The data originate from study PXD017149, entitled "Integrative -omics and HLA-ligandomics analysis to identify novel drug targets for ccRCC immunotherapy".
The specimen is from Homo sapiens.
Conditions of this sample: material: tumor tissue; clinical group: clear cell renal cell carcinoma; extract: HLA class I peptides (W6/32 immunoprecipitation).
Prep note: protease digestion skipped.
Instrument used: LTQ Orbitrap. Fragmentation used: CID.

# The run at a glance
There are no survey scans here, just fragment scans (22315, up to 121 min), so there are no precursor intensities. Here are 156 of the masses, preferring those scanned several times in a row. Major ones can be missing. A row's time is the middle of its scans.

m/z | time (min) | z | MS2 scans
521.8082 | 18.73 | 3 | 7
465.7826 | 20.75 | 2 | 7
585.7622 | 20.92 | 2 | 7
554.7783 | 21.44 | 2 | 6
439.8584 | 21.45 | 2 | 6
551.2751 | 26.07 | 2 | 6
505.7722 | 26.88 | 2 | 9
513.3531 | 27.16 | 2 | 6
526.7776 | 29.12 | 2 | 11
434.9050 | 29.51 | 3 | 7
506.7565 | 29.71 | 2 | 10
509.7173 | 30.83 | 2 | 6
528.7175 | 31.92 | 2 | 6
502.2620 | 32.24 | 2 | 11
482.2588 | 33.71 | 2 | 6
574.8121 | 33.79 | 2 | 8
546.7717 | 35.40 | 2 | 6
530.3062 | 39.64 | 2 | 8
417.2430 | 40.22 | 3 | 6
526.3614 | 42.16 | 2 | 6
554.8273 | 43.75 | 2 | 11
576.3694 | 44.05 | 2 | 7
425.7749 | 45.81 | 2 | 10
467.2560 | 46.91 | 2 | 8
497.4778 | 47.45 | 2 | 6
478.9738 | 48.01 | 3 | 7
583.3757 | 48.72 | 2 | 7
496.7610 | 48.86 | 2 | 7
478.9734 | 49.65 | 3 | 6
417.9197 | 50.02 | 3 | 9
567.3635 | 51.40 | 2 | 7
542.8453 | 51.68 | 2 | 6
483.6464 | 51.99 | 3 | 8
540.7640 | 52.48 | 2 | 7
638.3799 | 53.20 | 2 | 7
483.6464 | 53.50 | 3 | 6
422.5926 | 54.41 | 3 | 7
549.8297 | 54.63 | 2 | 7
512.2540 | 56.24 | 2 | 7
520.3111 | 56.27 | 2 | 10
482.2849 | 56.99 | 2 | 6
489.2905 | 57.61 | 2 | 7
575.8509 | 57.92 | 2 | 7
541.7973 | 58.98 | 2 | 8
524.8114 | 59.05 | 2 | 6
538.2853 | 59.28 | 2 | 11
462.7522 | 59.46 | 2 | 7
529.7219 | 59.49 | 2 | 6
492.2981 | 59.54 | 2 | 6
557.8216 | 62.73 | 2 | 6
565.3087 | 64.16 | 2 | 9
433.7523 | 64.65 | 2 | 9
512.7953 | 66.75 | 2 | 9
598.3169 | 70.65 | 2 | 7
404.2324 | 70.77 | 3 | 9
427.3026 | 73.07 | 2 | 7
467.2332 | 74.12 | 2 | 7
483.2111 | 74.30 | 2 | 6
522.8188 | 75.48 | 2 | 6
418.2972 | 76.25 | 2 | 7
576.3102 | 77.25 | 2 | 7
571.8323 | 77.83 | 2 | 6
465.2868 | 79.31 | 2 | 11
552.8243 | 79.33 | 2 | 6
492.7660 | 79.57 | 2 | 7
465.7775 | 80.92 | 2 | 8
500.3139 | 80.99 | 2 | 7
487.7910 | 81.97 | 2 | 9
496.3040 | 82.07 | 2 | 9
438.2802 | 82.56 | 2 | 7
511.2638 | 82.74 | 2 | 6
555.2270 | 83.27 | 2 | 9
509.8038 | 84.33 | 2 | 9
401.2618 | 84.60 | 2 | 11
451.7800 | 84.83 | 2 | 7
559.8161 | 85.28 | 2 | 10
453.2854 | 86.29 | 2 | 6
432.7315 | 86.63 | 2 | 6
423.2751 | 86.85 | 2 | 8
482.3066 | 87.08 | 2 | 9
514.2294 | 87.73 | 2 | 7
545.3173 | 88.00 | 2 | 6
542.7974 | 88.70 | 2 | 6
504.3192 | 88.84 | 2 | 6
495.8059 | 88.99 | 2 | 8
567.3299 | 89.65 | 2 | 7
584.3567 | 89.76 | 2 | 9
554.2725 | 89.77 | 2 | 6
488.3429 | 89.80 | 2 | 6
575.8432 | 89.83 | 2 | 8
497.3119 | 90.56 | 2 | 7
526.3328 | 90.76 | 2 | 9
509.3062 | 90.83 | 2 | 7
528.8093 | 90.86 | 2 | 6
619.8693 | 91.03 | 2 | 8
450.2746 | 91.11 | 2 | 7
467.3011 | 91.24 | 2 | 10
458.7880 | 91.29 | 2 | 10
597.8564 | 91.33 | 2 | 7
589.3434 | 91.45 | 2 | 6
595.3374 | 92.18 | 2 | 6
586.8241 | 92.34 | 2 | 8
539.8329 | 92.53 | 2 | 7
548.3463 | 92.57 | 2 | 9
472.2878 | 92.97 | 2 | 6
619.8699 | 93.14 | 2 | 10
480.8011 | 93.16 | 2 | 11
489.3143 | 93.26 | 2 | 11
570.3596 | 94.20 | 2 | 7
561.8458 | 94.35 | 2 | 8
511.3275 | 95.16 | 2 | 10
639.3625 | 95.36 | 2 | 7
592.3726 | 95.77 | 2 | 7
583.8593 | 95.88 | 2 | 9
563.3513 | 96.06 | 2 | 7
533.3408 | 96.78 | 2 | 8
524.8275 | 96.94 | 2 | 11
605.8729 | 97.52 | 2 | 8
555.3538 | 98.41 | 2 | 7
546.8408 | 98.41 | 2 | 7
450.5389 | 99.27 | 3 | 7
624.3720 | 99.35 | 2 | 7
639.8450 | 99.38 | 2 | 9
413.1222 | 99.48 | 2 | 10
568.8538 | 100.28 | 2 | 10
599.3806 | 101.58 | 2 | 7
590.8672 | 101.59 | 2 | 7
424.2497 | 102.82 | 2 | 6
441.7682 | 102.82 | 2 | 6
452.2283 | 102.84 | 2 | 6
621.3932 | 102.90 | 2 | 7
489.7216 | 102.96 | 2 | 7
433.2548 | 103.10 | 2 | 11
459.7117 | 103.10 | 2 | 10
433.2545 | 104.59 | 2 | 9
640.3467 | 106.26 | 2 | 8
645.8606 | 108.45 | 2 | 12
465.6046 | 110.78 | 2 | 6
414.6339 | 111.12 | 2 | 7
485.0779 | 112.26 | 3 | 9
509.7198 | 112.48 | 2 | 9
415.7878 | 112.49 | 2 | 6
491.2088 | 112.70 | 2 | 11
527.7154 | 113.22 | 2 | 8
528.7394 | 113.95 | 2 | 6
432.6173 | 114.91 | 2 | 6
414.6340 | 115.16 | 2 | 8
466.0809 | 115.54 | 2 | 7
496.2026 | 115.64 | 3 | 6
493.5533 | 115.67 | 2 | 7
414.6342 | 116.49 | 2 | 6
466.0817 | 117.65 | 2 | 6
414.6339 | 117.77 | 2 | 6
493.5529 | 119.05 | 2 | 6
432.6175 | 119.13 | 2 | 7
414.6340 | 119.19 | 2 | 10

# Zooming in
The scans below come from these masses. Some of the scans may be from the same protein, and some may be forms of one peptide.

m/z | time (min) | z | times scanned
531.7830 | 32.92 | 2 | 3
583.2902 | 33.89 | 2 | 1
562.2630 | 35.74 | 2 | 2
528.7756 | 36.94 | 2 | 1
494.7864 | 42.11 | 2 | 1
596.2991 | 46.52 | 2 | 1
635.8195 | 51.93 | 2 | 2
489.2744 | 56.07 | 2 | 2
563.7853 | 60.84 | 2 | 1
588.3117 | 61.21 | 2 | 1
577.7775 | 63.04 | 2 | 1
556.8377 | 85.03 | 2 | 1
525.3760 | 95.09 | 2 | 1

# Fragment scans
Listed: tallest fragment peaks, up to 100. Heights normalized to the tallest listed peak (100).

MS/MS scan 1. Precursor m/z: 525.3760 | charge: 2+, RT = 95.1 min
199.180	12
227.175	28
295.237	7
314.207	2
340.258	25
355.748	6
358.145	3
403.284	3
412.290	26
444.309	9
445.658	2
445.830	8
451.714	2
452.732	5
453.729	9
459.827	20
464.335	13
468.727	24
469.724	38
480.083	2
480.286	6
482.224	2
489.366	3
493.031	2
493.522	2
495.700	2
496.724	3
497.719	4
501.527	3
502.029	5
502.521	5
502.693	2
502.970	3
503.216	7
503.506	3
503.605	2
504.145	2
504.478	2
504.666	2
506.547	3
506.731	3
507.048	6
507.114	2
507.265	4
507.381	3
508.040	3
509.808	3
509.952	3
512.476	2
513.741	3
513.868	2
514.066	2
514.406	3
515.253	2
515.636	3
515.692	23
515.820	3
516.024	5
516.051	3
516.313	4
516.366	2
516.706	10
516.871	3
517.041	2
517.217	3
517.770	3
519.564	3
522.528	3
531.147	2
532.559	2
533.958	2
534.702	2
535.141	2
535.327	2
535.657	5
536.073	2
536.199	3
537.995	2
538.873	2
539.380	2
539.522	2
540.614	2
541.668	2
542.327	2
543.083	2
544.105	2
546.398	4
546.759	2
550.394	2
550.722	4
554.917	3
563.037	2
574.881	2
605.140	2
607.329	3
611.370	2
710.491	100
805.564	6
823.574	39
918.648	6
Peak labels: a2 = 199.180, b2 = 227.175, b3 = 340.258, y6^2+ = 355.748, b7^2+ = 403.284, y7^2+ = 412.290, b8^2+ = 459.827, precursor-18^2+ = 516.366, precursor-18^2+ iso1 = 516.871, b5 = 550.394, y6 = 710.491, b7 = 805.564, y7 = 823.574, b8 = 918.648
Likeliest peptide: ILLPIRVLL
Reliability: 80%
Other contenders: LLLLPRVLL [10%]; IILLPIRVL [5%]
The fragments do not clearly separate these candidates.
From: Lysophosphatidylcholine acyltransferase 2 (LPCAT2, Q7L5N7), if the peptide is right

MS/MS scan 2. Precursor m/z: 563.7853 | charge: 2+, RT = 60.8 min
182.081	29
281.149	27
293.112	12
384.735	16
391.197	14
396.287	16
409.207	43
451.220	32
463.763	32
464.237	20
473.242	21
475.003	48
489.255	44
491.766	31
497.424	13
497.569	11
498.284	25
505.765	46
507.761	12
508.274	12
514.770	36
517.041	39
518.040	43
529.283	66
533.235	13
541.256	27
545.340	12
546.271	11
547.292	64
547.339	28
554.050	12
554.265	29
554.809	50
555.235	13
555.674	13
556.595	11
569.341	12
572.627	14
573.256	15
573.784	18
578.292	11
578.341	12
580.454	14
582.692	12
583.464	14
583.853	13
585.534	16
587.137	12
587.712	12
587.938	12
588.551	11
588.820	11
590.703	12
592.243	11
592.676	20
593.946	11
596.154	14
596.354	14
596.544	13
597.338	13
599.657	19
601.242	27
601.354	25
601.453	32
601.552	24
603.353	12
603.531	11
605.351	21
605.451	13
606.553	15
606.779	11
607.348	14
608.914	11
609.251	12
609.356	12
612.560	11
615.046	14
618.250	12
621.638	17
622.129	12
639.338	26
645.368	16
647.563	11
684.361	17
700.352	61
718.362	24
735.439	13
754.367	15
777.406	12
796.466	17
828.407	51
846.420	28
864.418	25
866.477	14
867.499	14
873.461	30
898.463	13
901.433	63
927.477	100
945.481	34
Peak labels: y1 = 182.081, y2 = 281.149, y3-18 = 391.197, y3 = 409.207, b8-18^2+ = 464.237, b8^2+ = 473.242, y4 = 508.274, y5 = 607.348, b6-18 = 700.352, b6 = 718.362, y6 = 735.439, b7-18 = 828.407, b7 = 846.420, y7 = 866.477, b8-18 = 927.477, b8 = 945.481
Likeliest peptide: EMMKVVQVY
Reliability: 99%
From: E3 ubiquitin-protein ligase TRIM33 (TRIM33, Q9UPN9)
Looks chimeric with: LLFDRPMHV (2+), giving y5 = 639.338, b5 = 645.368, y6 = 754.367, b7 = 873.461, y7 = 901.433

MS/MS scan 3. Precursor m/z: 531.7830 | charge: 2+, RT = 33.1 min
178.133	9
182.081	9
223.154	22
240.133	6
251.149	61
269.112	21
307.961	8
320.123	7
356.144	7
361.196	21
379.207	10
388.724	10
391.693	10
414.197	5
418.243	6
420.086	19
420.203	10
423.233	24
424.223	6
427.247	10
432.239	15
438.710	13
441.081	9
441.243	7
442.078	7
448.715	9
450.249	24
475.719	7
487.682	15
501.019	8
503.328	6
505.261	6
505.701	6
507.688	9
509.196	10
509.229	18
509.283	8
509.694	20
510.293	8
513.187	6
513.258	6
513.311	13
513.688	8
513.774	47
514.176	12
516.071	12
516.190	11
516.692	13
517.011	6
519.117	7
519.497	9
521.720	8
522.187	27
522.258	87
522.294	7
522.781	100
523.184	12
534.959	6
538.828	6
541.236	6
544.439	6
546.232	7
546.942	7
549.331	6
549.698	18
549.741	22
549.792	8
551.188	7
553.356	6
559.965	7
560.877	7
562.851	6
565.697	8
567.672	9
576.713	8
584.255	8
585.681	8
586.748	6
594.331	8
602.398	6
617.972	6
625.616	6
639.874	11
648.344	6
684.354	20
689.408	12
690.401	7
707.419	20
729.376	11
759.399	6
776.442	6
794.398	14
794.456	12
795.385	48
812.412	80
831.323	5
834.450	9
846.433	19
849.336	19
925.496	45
Peak labels: y1 = 182.081, a2 = 223.154, b2 = 251.149, y2 = 269.112, y3 = 356.144, b3-18 = 361.196, b3 = 379.207, b7-18^2+ = 388.724, b8-18^2+ = 432.239, b8^2+ = 441.243, precursor-18^2+ = 522.781, b5 = 594.331, y6 = 684.354, b6-18 = 689.408, b6 = 707.419, b7-18 = 776.442, y7-18 = 794.398, b7 = 794.456, y7-17 = 795.385, y7 = 812.412, y8 = 925.496
Likeliest peptide: HLQKSLSSY
Reliability: 99%
From: Unconventional myosin-Id (MYO1D, O94832)

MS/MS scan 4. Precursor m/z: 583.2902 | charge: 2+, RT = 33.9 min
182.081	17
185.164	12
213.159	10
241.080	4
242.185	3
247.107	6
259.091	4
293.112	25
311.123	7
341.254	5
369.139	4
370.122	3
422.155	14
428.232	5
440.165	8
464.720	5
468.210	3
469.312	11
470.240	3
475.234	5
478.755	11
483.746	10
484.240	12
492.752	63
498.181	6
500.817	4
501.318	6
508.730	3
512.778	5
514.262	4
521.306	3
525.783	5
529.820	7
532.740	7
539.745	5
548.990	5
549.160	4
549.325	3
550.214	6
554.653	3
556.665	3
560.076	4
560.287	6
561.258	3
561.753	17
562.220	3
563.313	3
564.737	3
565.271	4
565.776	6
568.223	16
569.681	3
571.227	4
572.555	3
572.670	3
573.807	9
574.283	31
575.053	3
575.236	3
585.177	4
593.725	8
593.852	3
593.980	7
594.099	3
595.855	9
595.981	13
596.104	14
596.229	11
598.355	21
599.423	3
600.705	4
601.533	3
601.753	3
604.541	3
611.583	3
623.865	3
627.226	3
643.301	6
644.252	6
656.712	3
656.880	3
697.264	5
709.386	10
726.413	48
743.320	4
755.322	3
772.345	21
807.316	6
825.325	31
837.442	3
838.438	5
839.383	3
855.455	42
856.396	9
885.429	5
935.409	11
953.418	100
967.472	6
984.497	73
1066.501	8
Peak labels: y1 = 182.081, a2 = 185.164, b2 = 213.159, internal EE-18 = 241.080, internal LK = 242.185, internal EE = 259.091, y2-18 = 293.112, y2 = 311.123, b3 = 341.254, y3-18 = 422.155, b7^2+ = 428.232, y3 = 440.165, y7-18^2+ = 468.210, b4 = 469.312, b8-18^2+ = 483.746, b8-17^2+ = 484.240, b8^2+ = 492.752, internal KQEQ = 514.262, y4-18 = 550.214, y4 = 568.223, precursor-18^2+ = 574.283, b5 = 598.355, y5 = 697.264, b6-17 = 709.386, b6 = 726.413, y6-18 = 807.316, y6 = 825.325, b7-18 = 837.442, b7 = 855.455, y7-18 = 935.409, y7 = 953.418, b8-17 = 967.472, b8 = 984.497, y8 = 1066.501
Likeliest peptide: VLKQEQEEY
Reliability: 99%
From: Unconventional myosin-Id (MYO1D, O94832)

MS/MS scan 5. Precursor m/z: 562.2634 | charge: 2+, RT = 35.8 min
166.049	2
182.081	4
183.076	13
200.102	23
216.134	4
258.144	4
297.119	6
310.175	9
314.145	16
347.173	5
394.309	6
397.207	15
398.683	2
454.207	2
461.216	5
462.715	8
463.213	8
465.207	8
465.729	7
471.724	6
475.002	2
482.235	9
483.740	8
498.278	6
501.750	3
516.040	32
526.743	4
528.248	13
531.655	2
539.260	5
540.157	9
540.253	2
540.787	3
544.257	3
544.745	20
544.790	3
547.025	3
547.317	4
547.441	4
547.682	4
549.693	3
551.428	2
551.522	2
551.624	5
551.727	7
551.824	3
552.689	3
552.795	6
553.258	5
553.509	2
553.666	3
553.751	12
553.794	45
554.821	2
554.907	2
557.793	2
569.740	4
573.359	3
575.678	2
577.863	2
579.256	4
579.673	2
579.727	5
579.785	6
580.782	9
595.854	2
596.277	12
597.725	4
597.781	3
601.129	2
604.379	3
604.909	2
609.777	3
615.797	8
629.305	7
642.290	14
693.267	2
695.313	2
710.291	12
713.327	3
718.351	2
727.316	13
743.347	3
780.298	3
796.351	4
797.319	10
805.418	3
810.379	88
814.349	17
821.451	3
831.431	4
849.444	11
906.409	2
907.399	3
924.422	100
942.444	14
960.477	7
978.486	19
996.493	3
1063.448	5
Peak labels: y1 = 182.081, b2-17 = 183.076, b2 = 200.102, internal SK = 216.134, b3-17 = 297.119, y2 = 310.175, b3 = 314.145, internal MSK = 347.173, y3 = 397.207, internal NMSK = 461.216, y8^2+ = 462.715, b9-17^2+ = 463.213, b5-17 = 465.207, b9^2+ = 471.724, b5 = 482.235, y9^2+ = 526.743, y4 = 528.248, precursor-18^2+ = 553.258, precursor-17^2+ = 553.751, b6-17 = 579.256, b6 = 596.277, internal PANMSK = 629.305, y5 = 642.290, y6-18 = 695.313, b7-17 = 710.291, y6 = 713.327, b7 = 727.316, b8-17 = 797.319, y7 = 810.379, b8 = 814.349, y8-18 = 906.409, y8-17 = 907.399, y8 = 924.422, b9 = 942.444
Likeliest peptide: AQNPANMSKY
Reliability: 99%
From: Hsc70-interacting protein (ST13, P50502) (or a close relative)

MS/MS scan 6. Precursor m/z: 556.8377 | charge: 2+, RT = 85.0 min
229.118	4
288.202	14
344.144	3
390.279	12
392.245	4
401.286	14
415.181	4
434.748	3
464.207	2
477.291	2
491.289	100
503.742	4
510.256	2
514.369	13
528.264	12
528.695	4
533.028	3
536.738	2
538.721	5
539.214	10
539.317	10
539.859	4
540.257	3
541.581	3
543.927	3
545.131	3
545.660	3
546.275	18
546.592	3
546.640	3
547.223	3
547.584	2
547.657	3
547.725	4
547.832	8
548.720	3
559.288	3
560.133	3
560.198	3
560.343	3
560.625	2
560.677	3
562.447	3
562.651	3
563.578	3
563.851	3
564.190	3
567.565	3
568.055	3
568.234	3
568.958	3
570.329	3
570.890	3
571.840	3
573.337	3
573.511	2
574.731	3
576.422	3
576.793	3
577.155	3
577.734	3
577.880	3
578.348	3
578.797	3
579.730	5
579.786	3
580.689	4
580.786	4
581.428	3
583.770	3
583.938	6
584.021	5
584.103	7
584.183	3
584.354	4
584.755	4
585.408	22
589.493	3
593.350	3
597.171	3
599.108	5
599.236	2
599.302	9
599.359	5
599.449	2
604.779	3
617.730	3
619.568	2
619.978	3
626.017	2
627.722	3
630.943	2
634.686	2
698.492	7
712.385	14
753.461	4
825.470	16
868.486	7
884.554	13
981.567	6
Peak labels: b2 = 229.118, y2 = 288.202, b3 = 344.144, y3 = 401.286, b4 = 415.181, b9^2+ = 491.289, b5-18 = 510.256, y4 = 514.369, b5 = 528.264, precursor-18^2+ = 547.832, y5 = 585.408, b6 = 599.302, y6 = 698.492, b7 = 712.385, b8 = 825.470, y8 = 884.554, b9 = 981.567
Likeliest peptide: VEDALALIRL
Reliability: 99%
From: RNA-binding protein PNO1 (PNO1, Q9NRX1)

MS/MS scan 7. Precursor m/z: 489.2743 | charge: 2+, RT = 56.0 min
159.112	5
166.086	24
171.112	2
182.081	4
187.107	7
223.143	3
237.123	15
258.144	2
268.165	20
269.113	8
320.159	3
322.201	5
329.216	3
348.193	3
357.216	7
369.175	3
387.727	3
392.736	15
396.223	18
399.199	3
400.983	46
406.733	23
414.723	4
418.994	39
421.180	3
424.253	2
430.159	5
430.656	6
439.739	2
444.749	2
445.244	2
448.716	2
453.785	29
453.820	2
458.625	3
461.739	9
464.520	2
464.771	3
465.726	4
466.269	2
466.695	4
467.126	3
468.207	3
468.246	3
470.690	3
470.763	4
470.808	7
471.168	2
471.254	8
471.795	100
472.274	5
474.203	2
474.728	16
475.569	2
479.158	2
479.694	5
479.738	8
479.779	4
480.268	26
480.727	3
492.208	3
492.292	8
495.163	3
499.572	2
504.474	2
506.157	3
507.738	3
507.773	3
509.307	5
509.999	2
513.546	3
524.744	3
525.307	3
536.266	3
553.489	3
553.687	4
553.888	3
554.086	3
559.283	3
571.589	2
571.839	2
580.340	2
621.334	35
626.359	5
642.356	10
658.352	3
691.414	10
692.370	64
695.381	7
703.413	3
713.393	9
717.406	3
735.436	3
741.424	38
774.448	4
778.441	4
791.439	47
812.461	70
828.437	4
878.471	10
Peak labels: a2 = 159.112, y1 = 166.086, internal VA = 171.112, b2 = 187.107, y2 = 237.123, internal SVA = 258.144, b3-18 = 268.165, a4 = 329.216, b4 = 357.216, y7^2+ = 396.223, b8^2+ = 406.733, y8^2+ = 439.739, b5-18 = 468.246, precursor-18^2+ = 480.268, y4 = 492.292, y5 = 621.334, b6 = 642.356, y6 = 692.370, b7 = 741.424, y7 = 791.439, b8 = 812.461, y8 = 878.471
Likeliest peptide: VSVAERVAF
Reliability: 99%
From: ATP-dependent RNA helicase A (DHX9, Q08211)

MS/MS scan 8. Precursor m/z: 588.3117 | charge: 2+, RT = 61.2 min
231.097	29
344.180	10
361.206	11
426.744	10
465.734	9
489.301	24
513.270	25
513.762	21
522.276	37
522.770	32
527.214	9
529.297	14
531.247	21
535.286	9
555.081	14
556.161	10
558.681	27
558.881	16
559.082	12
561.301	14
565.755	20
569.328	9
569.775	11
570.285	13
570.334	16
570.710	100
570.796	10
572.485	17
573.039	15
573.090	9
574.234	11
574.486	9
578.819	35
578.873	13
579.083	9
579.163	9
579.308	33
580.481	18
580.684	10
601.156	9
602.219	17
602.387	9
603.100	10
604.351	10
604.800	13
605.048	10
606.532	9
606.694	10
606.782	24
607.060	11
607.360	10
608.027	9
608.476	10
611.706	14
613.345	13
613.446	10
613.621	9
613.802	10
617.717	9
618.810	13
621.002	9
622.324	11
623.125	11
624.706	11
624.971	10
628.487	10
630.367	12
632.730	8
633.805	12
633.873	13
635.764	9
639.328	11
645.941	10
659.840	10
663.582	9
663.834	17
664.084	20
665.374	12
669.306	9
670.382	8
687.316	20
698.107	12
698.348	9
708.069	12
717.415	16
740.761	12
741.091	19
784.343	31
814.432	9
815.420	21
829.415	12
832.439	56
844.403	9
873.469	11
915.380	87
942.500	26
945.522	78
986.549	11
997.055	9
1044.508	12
Peak labels: b2 = 231.097, b3 = 344.180, y3 = 361.206, y4 = 489.301, b9-18^2+ = 513.762, b5 = 574.234, precursor-18^2+ = 579.308, y5 = 602.387, b6-18 = 669.306, b6 = 687.316, y6 = 717.415, y7-18 = 814.432, b7 = 815.420, y7 = 832.439, y8 = 945.522, b9 = 1044.508
Likeliest peptide: TEIDDLKTQL
Reliability: 99%
From: Syntaphilin (SNPH, O15079)

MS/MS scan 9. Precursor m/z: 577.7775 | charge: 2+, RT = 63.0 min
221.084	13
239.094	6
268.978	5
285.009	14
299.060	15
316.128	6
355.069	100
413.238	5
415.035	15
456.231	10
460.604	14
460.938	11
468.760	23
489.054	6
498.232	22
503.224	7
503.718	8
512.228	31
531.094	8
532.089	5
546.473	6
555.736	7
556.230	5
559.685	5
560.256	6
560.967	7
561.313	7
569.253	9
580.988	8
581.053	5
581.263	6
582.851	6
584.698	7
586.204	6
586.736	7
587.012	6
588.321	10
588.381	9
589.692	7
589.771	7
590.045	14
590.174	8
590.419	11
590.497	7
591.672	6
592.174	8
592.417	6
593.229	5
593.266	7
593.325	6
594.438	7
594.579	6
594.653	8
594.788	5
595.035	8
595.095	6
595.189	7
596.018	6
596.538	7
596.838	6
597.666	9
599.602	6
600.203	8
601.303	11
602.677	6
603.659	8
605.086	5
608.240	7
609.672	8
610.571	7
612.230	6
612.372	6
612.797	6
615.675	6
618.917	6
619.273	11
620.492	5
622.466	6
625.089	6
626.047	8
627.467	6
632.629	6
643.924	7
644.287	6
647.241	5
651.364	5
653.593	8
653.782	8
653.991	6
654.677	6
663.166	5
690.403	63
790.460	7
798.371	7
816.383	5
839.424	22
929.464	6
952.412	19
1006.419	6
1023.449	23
Peak labels: b2 = 316.128, y4-18 = 413.238, b9-18^2+ = 503.224, b9^2+ = 512.228, y8 = 839.424, b8 = 952.412, b9 = 1023.449
Likeliest peptide: WEEAAHDLAL
Reliability: 90%
From: Hsc70-interacting protein (ST13, P50502) (or a close relative)

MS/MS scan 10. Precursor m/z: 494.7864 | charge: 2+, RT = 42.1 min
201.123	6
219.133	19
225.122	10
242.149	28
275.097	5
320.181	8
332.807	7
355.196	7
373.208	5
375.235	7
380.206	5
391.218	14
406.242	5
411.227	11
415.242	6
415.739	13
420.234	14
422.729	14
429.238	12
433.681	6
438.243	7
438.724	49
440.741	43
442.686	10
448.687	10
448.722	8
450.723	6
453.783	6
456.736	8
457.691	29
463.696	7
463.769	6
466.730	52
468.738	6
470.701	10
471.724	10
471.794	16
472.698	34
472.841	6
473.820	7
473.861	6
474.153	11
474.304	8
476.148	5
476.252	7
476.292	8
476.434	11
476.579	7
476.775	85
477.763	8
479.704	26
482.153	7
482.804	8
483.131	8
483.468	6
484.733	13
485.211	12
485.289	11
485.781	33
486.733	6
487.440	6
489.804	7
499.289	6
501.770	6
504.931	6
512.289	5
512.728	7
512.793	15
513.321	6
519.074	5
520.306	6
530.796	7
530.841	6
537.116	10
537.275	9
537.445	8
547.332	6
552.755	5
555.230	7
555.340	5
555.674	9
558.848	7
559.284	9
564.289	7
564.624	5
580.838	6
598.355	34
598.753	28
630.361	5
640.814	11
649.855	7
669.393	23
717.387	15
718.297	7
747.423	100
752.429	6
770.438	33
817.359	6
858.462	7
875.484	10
Peak labels: y2-18 = 201.123, y2 = 219.133, b2-17 = 225.122, b2 = 242.149, y3 = 320.181, y4-18 = 373.208, y4 = 391.218, b8-18^2+ = 420.234, b8^2+ = 429.238, y8^2+ = 438.243, precursor-18^2+ = 485.781, b4 = 499.289, b5 = 598.355, b6 = 669.393, y7 = 747.423, b7-18 = 752.429, b7 = 770.438, y8-17 = 858.462, y8 = 875.484
Likeliest peptide: IQKEVATSL
Reliability: 99%
From: TRPM8 channel-associated factor 1 (TCAF1, Q9Y4C2)

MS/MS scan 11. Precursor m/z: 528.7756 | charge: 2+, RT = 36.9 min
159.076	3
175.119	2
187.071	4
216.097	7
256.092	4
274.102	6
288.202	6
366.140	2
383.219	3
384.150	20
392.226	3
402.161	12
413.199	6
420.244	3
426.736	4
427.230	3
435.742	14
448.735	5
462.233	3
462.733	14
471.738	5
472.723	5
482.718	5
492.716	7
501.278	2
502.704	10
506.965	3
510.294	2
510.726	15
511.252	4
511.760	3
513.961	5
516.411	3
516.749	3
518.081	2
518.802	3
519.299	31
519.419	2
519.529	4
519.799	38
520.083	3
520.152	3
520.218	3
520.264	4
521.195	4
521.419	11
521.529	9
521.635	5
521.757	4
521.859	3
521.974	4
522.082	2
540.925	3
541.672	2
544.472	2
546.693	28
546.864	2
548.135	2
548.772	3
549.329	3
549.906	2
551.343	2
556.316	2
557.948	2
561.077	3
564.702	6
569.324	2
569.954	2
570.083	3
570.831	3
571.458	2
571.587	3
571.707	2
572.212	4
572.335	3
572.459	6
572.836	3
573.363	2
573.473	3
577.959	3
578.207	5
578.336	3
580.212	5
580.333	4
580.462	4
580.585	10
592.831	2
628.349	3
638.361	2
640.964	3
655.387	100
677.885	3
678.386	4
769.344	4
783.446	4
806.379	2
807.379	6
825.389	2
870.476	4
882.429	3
Peak labels: a2 = 159.076, y1 = 175.119, b2 = 187.071, b3-18 = 256.092, b3 = 274.102, y2 = 288.202, b4-18 = 384.150, y7^2+ = 392.226, b4 = 402.161, y8-18^2+ = 426.736, y8-17^2+ = 427.230, y8^2+ = 435.742, precursor-17^2+ = 520.264, y6-17 = 638.361, y6 = 655.387, b8 = 769.344, y7 = 783.446, y8 = 870.476, b9 = 882.429
Likeliest peptide: DASQPNGVLR
Reliability: 99%
From: Proline-rich basic protein 1 (PROB1, E7EW31)

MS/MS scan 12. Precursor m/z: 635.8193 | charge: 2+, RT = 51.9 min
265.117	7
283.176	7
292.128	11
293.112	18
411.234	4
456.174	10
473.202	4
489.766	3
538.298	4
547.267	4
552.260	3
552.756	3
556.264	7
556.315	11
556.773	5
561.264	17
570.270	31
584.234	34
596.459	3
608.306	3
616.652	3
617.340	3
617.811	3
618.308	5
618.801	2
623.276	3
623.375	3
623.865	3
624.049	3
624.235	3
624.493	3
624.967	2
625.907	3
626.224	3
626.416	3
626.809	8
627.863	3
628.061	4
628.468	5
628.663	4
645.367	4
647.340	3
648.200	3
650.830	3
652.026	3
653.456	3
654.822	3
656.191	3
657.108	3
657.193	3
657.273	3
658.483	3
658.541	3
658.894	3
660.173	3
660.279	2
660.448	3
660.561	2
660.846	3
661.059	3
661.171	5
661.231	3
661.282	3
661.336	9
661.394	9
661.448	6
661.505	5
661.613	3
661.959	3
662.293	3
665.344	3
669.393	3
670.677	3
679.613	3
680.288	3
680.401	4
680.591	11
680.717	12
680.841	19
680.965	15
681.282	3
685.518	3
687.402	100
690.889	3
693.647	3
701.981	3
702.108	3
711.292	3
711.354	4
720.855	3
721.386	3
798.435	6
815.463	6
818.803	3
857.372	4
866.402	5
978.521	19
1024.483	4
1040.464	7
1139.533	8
Peak labels: a2 = 265.117, internal PGK = 283.176, internal YQ = 292.128, b2 = 293.112, internal QPGK = 411.234, b3 = 456.174, y9^2+ = 489.766, b10-18^2+ = 561.264, b10^2+ = 570.270, b4 = 584.234, precursor-18^2+ = 626.809, y7-18 = 669.393, b5 = 681.282, y7 = 687.402, y8-17 = 798.435, y8 = 815.463, b7 = 866.402, y9 = 978.521, b9 = 1040.464, b10 = 1139.533
Likeliest peptide: YEYQPGKSSVL
Reliability: 99%
From: Sorbin and SH3 domain-containing protein 1 (SORBS1, Q9BX66)

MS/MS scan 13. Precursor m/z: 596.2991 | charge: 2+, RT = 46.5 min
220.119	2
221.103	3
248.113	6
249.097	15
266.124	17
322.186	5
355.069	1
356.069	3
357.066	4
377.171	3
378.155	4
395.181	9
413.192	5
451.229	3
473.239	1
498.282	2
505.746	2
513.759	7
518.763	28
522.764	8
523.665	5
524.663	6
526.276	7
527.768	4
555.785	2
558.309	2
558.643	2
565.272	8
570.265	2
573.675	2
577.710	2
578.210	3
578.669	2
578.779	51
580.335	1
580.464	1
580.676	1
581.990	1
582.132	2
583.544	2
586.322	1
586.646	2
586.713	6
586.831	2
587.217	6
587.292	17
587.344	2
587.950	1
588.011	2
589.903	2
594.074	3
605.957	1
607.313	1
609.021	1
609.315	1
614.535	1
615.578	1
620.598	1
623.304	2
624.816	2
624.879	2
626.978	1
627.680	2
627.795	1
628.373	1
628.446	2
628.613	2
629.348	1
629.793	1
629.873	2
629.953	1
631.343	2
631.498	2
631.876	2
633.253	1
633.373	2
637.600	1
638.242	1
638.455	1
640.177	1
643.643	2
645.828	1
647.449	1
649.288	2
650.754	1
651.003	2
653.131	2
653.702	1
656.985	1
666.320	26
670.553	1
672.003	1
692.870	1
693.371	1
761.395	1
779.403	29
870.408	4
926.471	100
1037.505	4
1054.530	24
Peak labels: b2-18 = 248.113, b2-17 = 249.097, b2 = 266.124, y2 = 322.186, b3-18 = 395.181, b3 = 413.192, y3 = 451.229, a4 = 498.282, b8^2+ = 513.759, y8-18^2+ = 518.763, b4 = 526.276, y8^2+ = 527.768, y4 = 565.272, precursor-18^2+ = 587.292, b5-18 = 609.315, y5-17 = 649.288, y5 = 666.320, y6-18 = 761.395, y6 = 779.403, b7 = 870.408, y7 = 926.471, y8-17 = 1037.505, y8 = 1054.530
Likeliest peptide: HQFITNERF
Reliability: 99%
From: Sorbin and SH3 domain-containing protein 1 (SORBS1, Q9BX66)

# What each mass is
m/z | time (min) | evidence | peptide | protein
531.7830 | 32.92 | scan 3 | HLQKSLSSY | MYO1D
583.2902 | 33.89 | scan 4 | VLKQEQEEY | MYO1D
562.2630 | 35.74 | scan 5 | AQNPANMSKY | ST13 (or a close relative)
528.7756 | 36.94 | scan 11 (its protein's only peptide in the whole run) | DASQPNGVLR | PROB1 (rests on one peptide)
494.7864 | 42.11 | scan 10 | IQKEVATSL | TCAF1
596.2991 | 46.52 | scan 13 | HQFITNERF | SORBS1
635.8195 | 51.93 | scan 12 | YEYQPGKSSVL | SORBS1
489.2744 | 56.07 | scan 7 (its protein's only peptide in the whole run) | VSVAERVAF | DHX9 (rests on one peptide)
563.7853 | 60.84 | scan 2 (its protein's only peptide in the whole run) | EMMKVVQVY | TRIM33 (rests on one peptide)
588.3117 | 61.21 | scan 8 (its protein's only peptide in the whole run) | TEIDDLKTQL | SNPH (rests on one peptide)
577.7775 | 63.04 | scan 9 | WEEAAHDLAL | ST13 (or a close relative)
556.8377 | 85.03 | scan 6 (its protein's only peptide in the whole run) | VEDALALIRL | PNO1 (rests on one peptide)
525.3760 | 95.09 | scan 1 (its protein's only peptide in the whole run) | ILLPIRVLL (uncertain) | LPCAT2, if the peptide is right (rests on one peptide)

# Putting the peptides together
- Scans 3 and 4: 2 peptides of Unconventional myosin-Id (MYO1D, O94832). These scans cover residues 220-228 and 415-423 of its 1006 residues.
- Scans 5 and 9: 2 peptides of Hsc70-interacting protein (ST13, P50502). These scans cover residues 198-207 and 339-348 of its 369 residues. Each could also come from a close relative.
- Scans 12 and 13: 2 peptides of Sorbin and SH3 domain-containing protein 1 (SORBS1, Q9BX66). These scans cover residues 536-546 and 769-777 of its 1292 residues.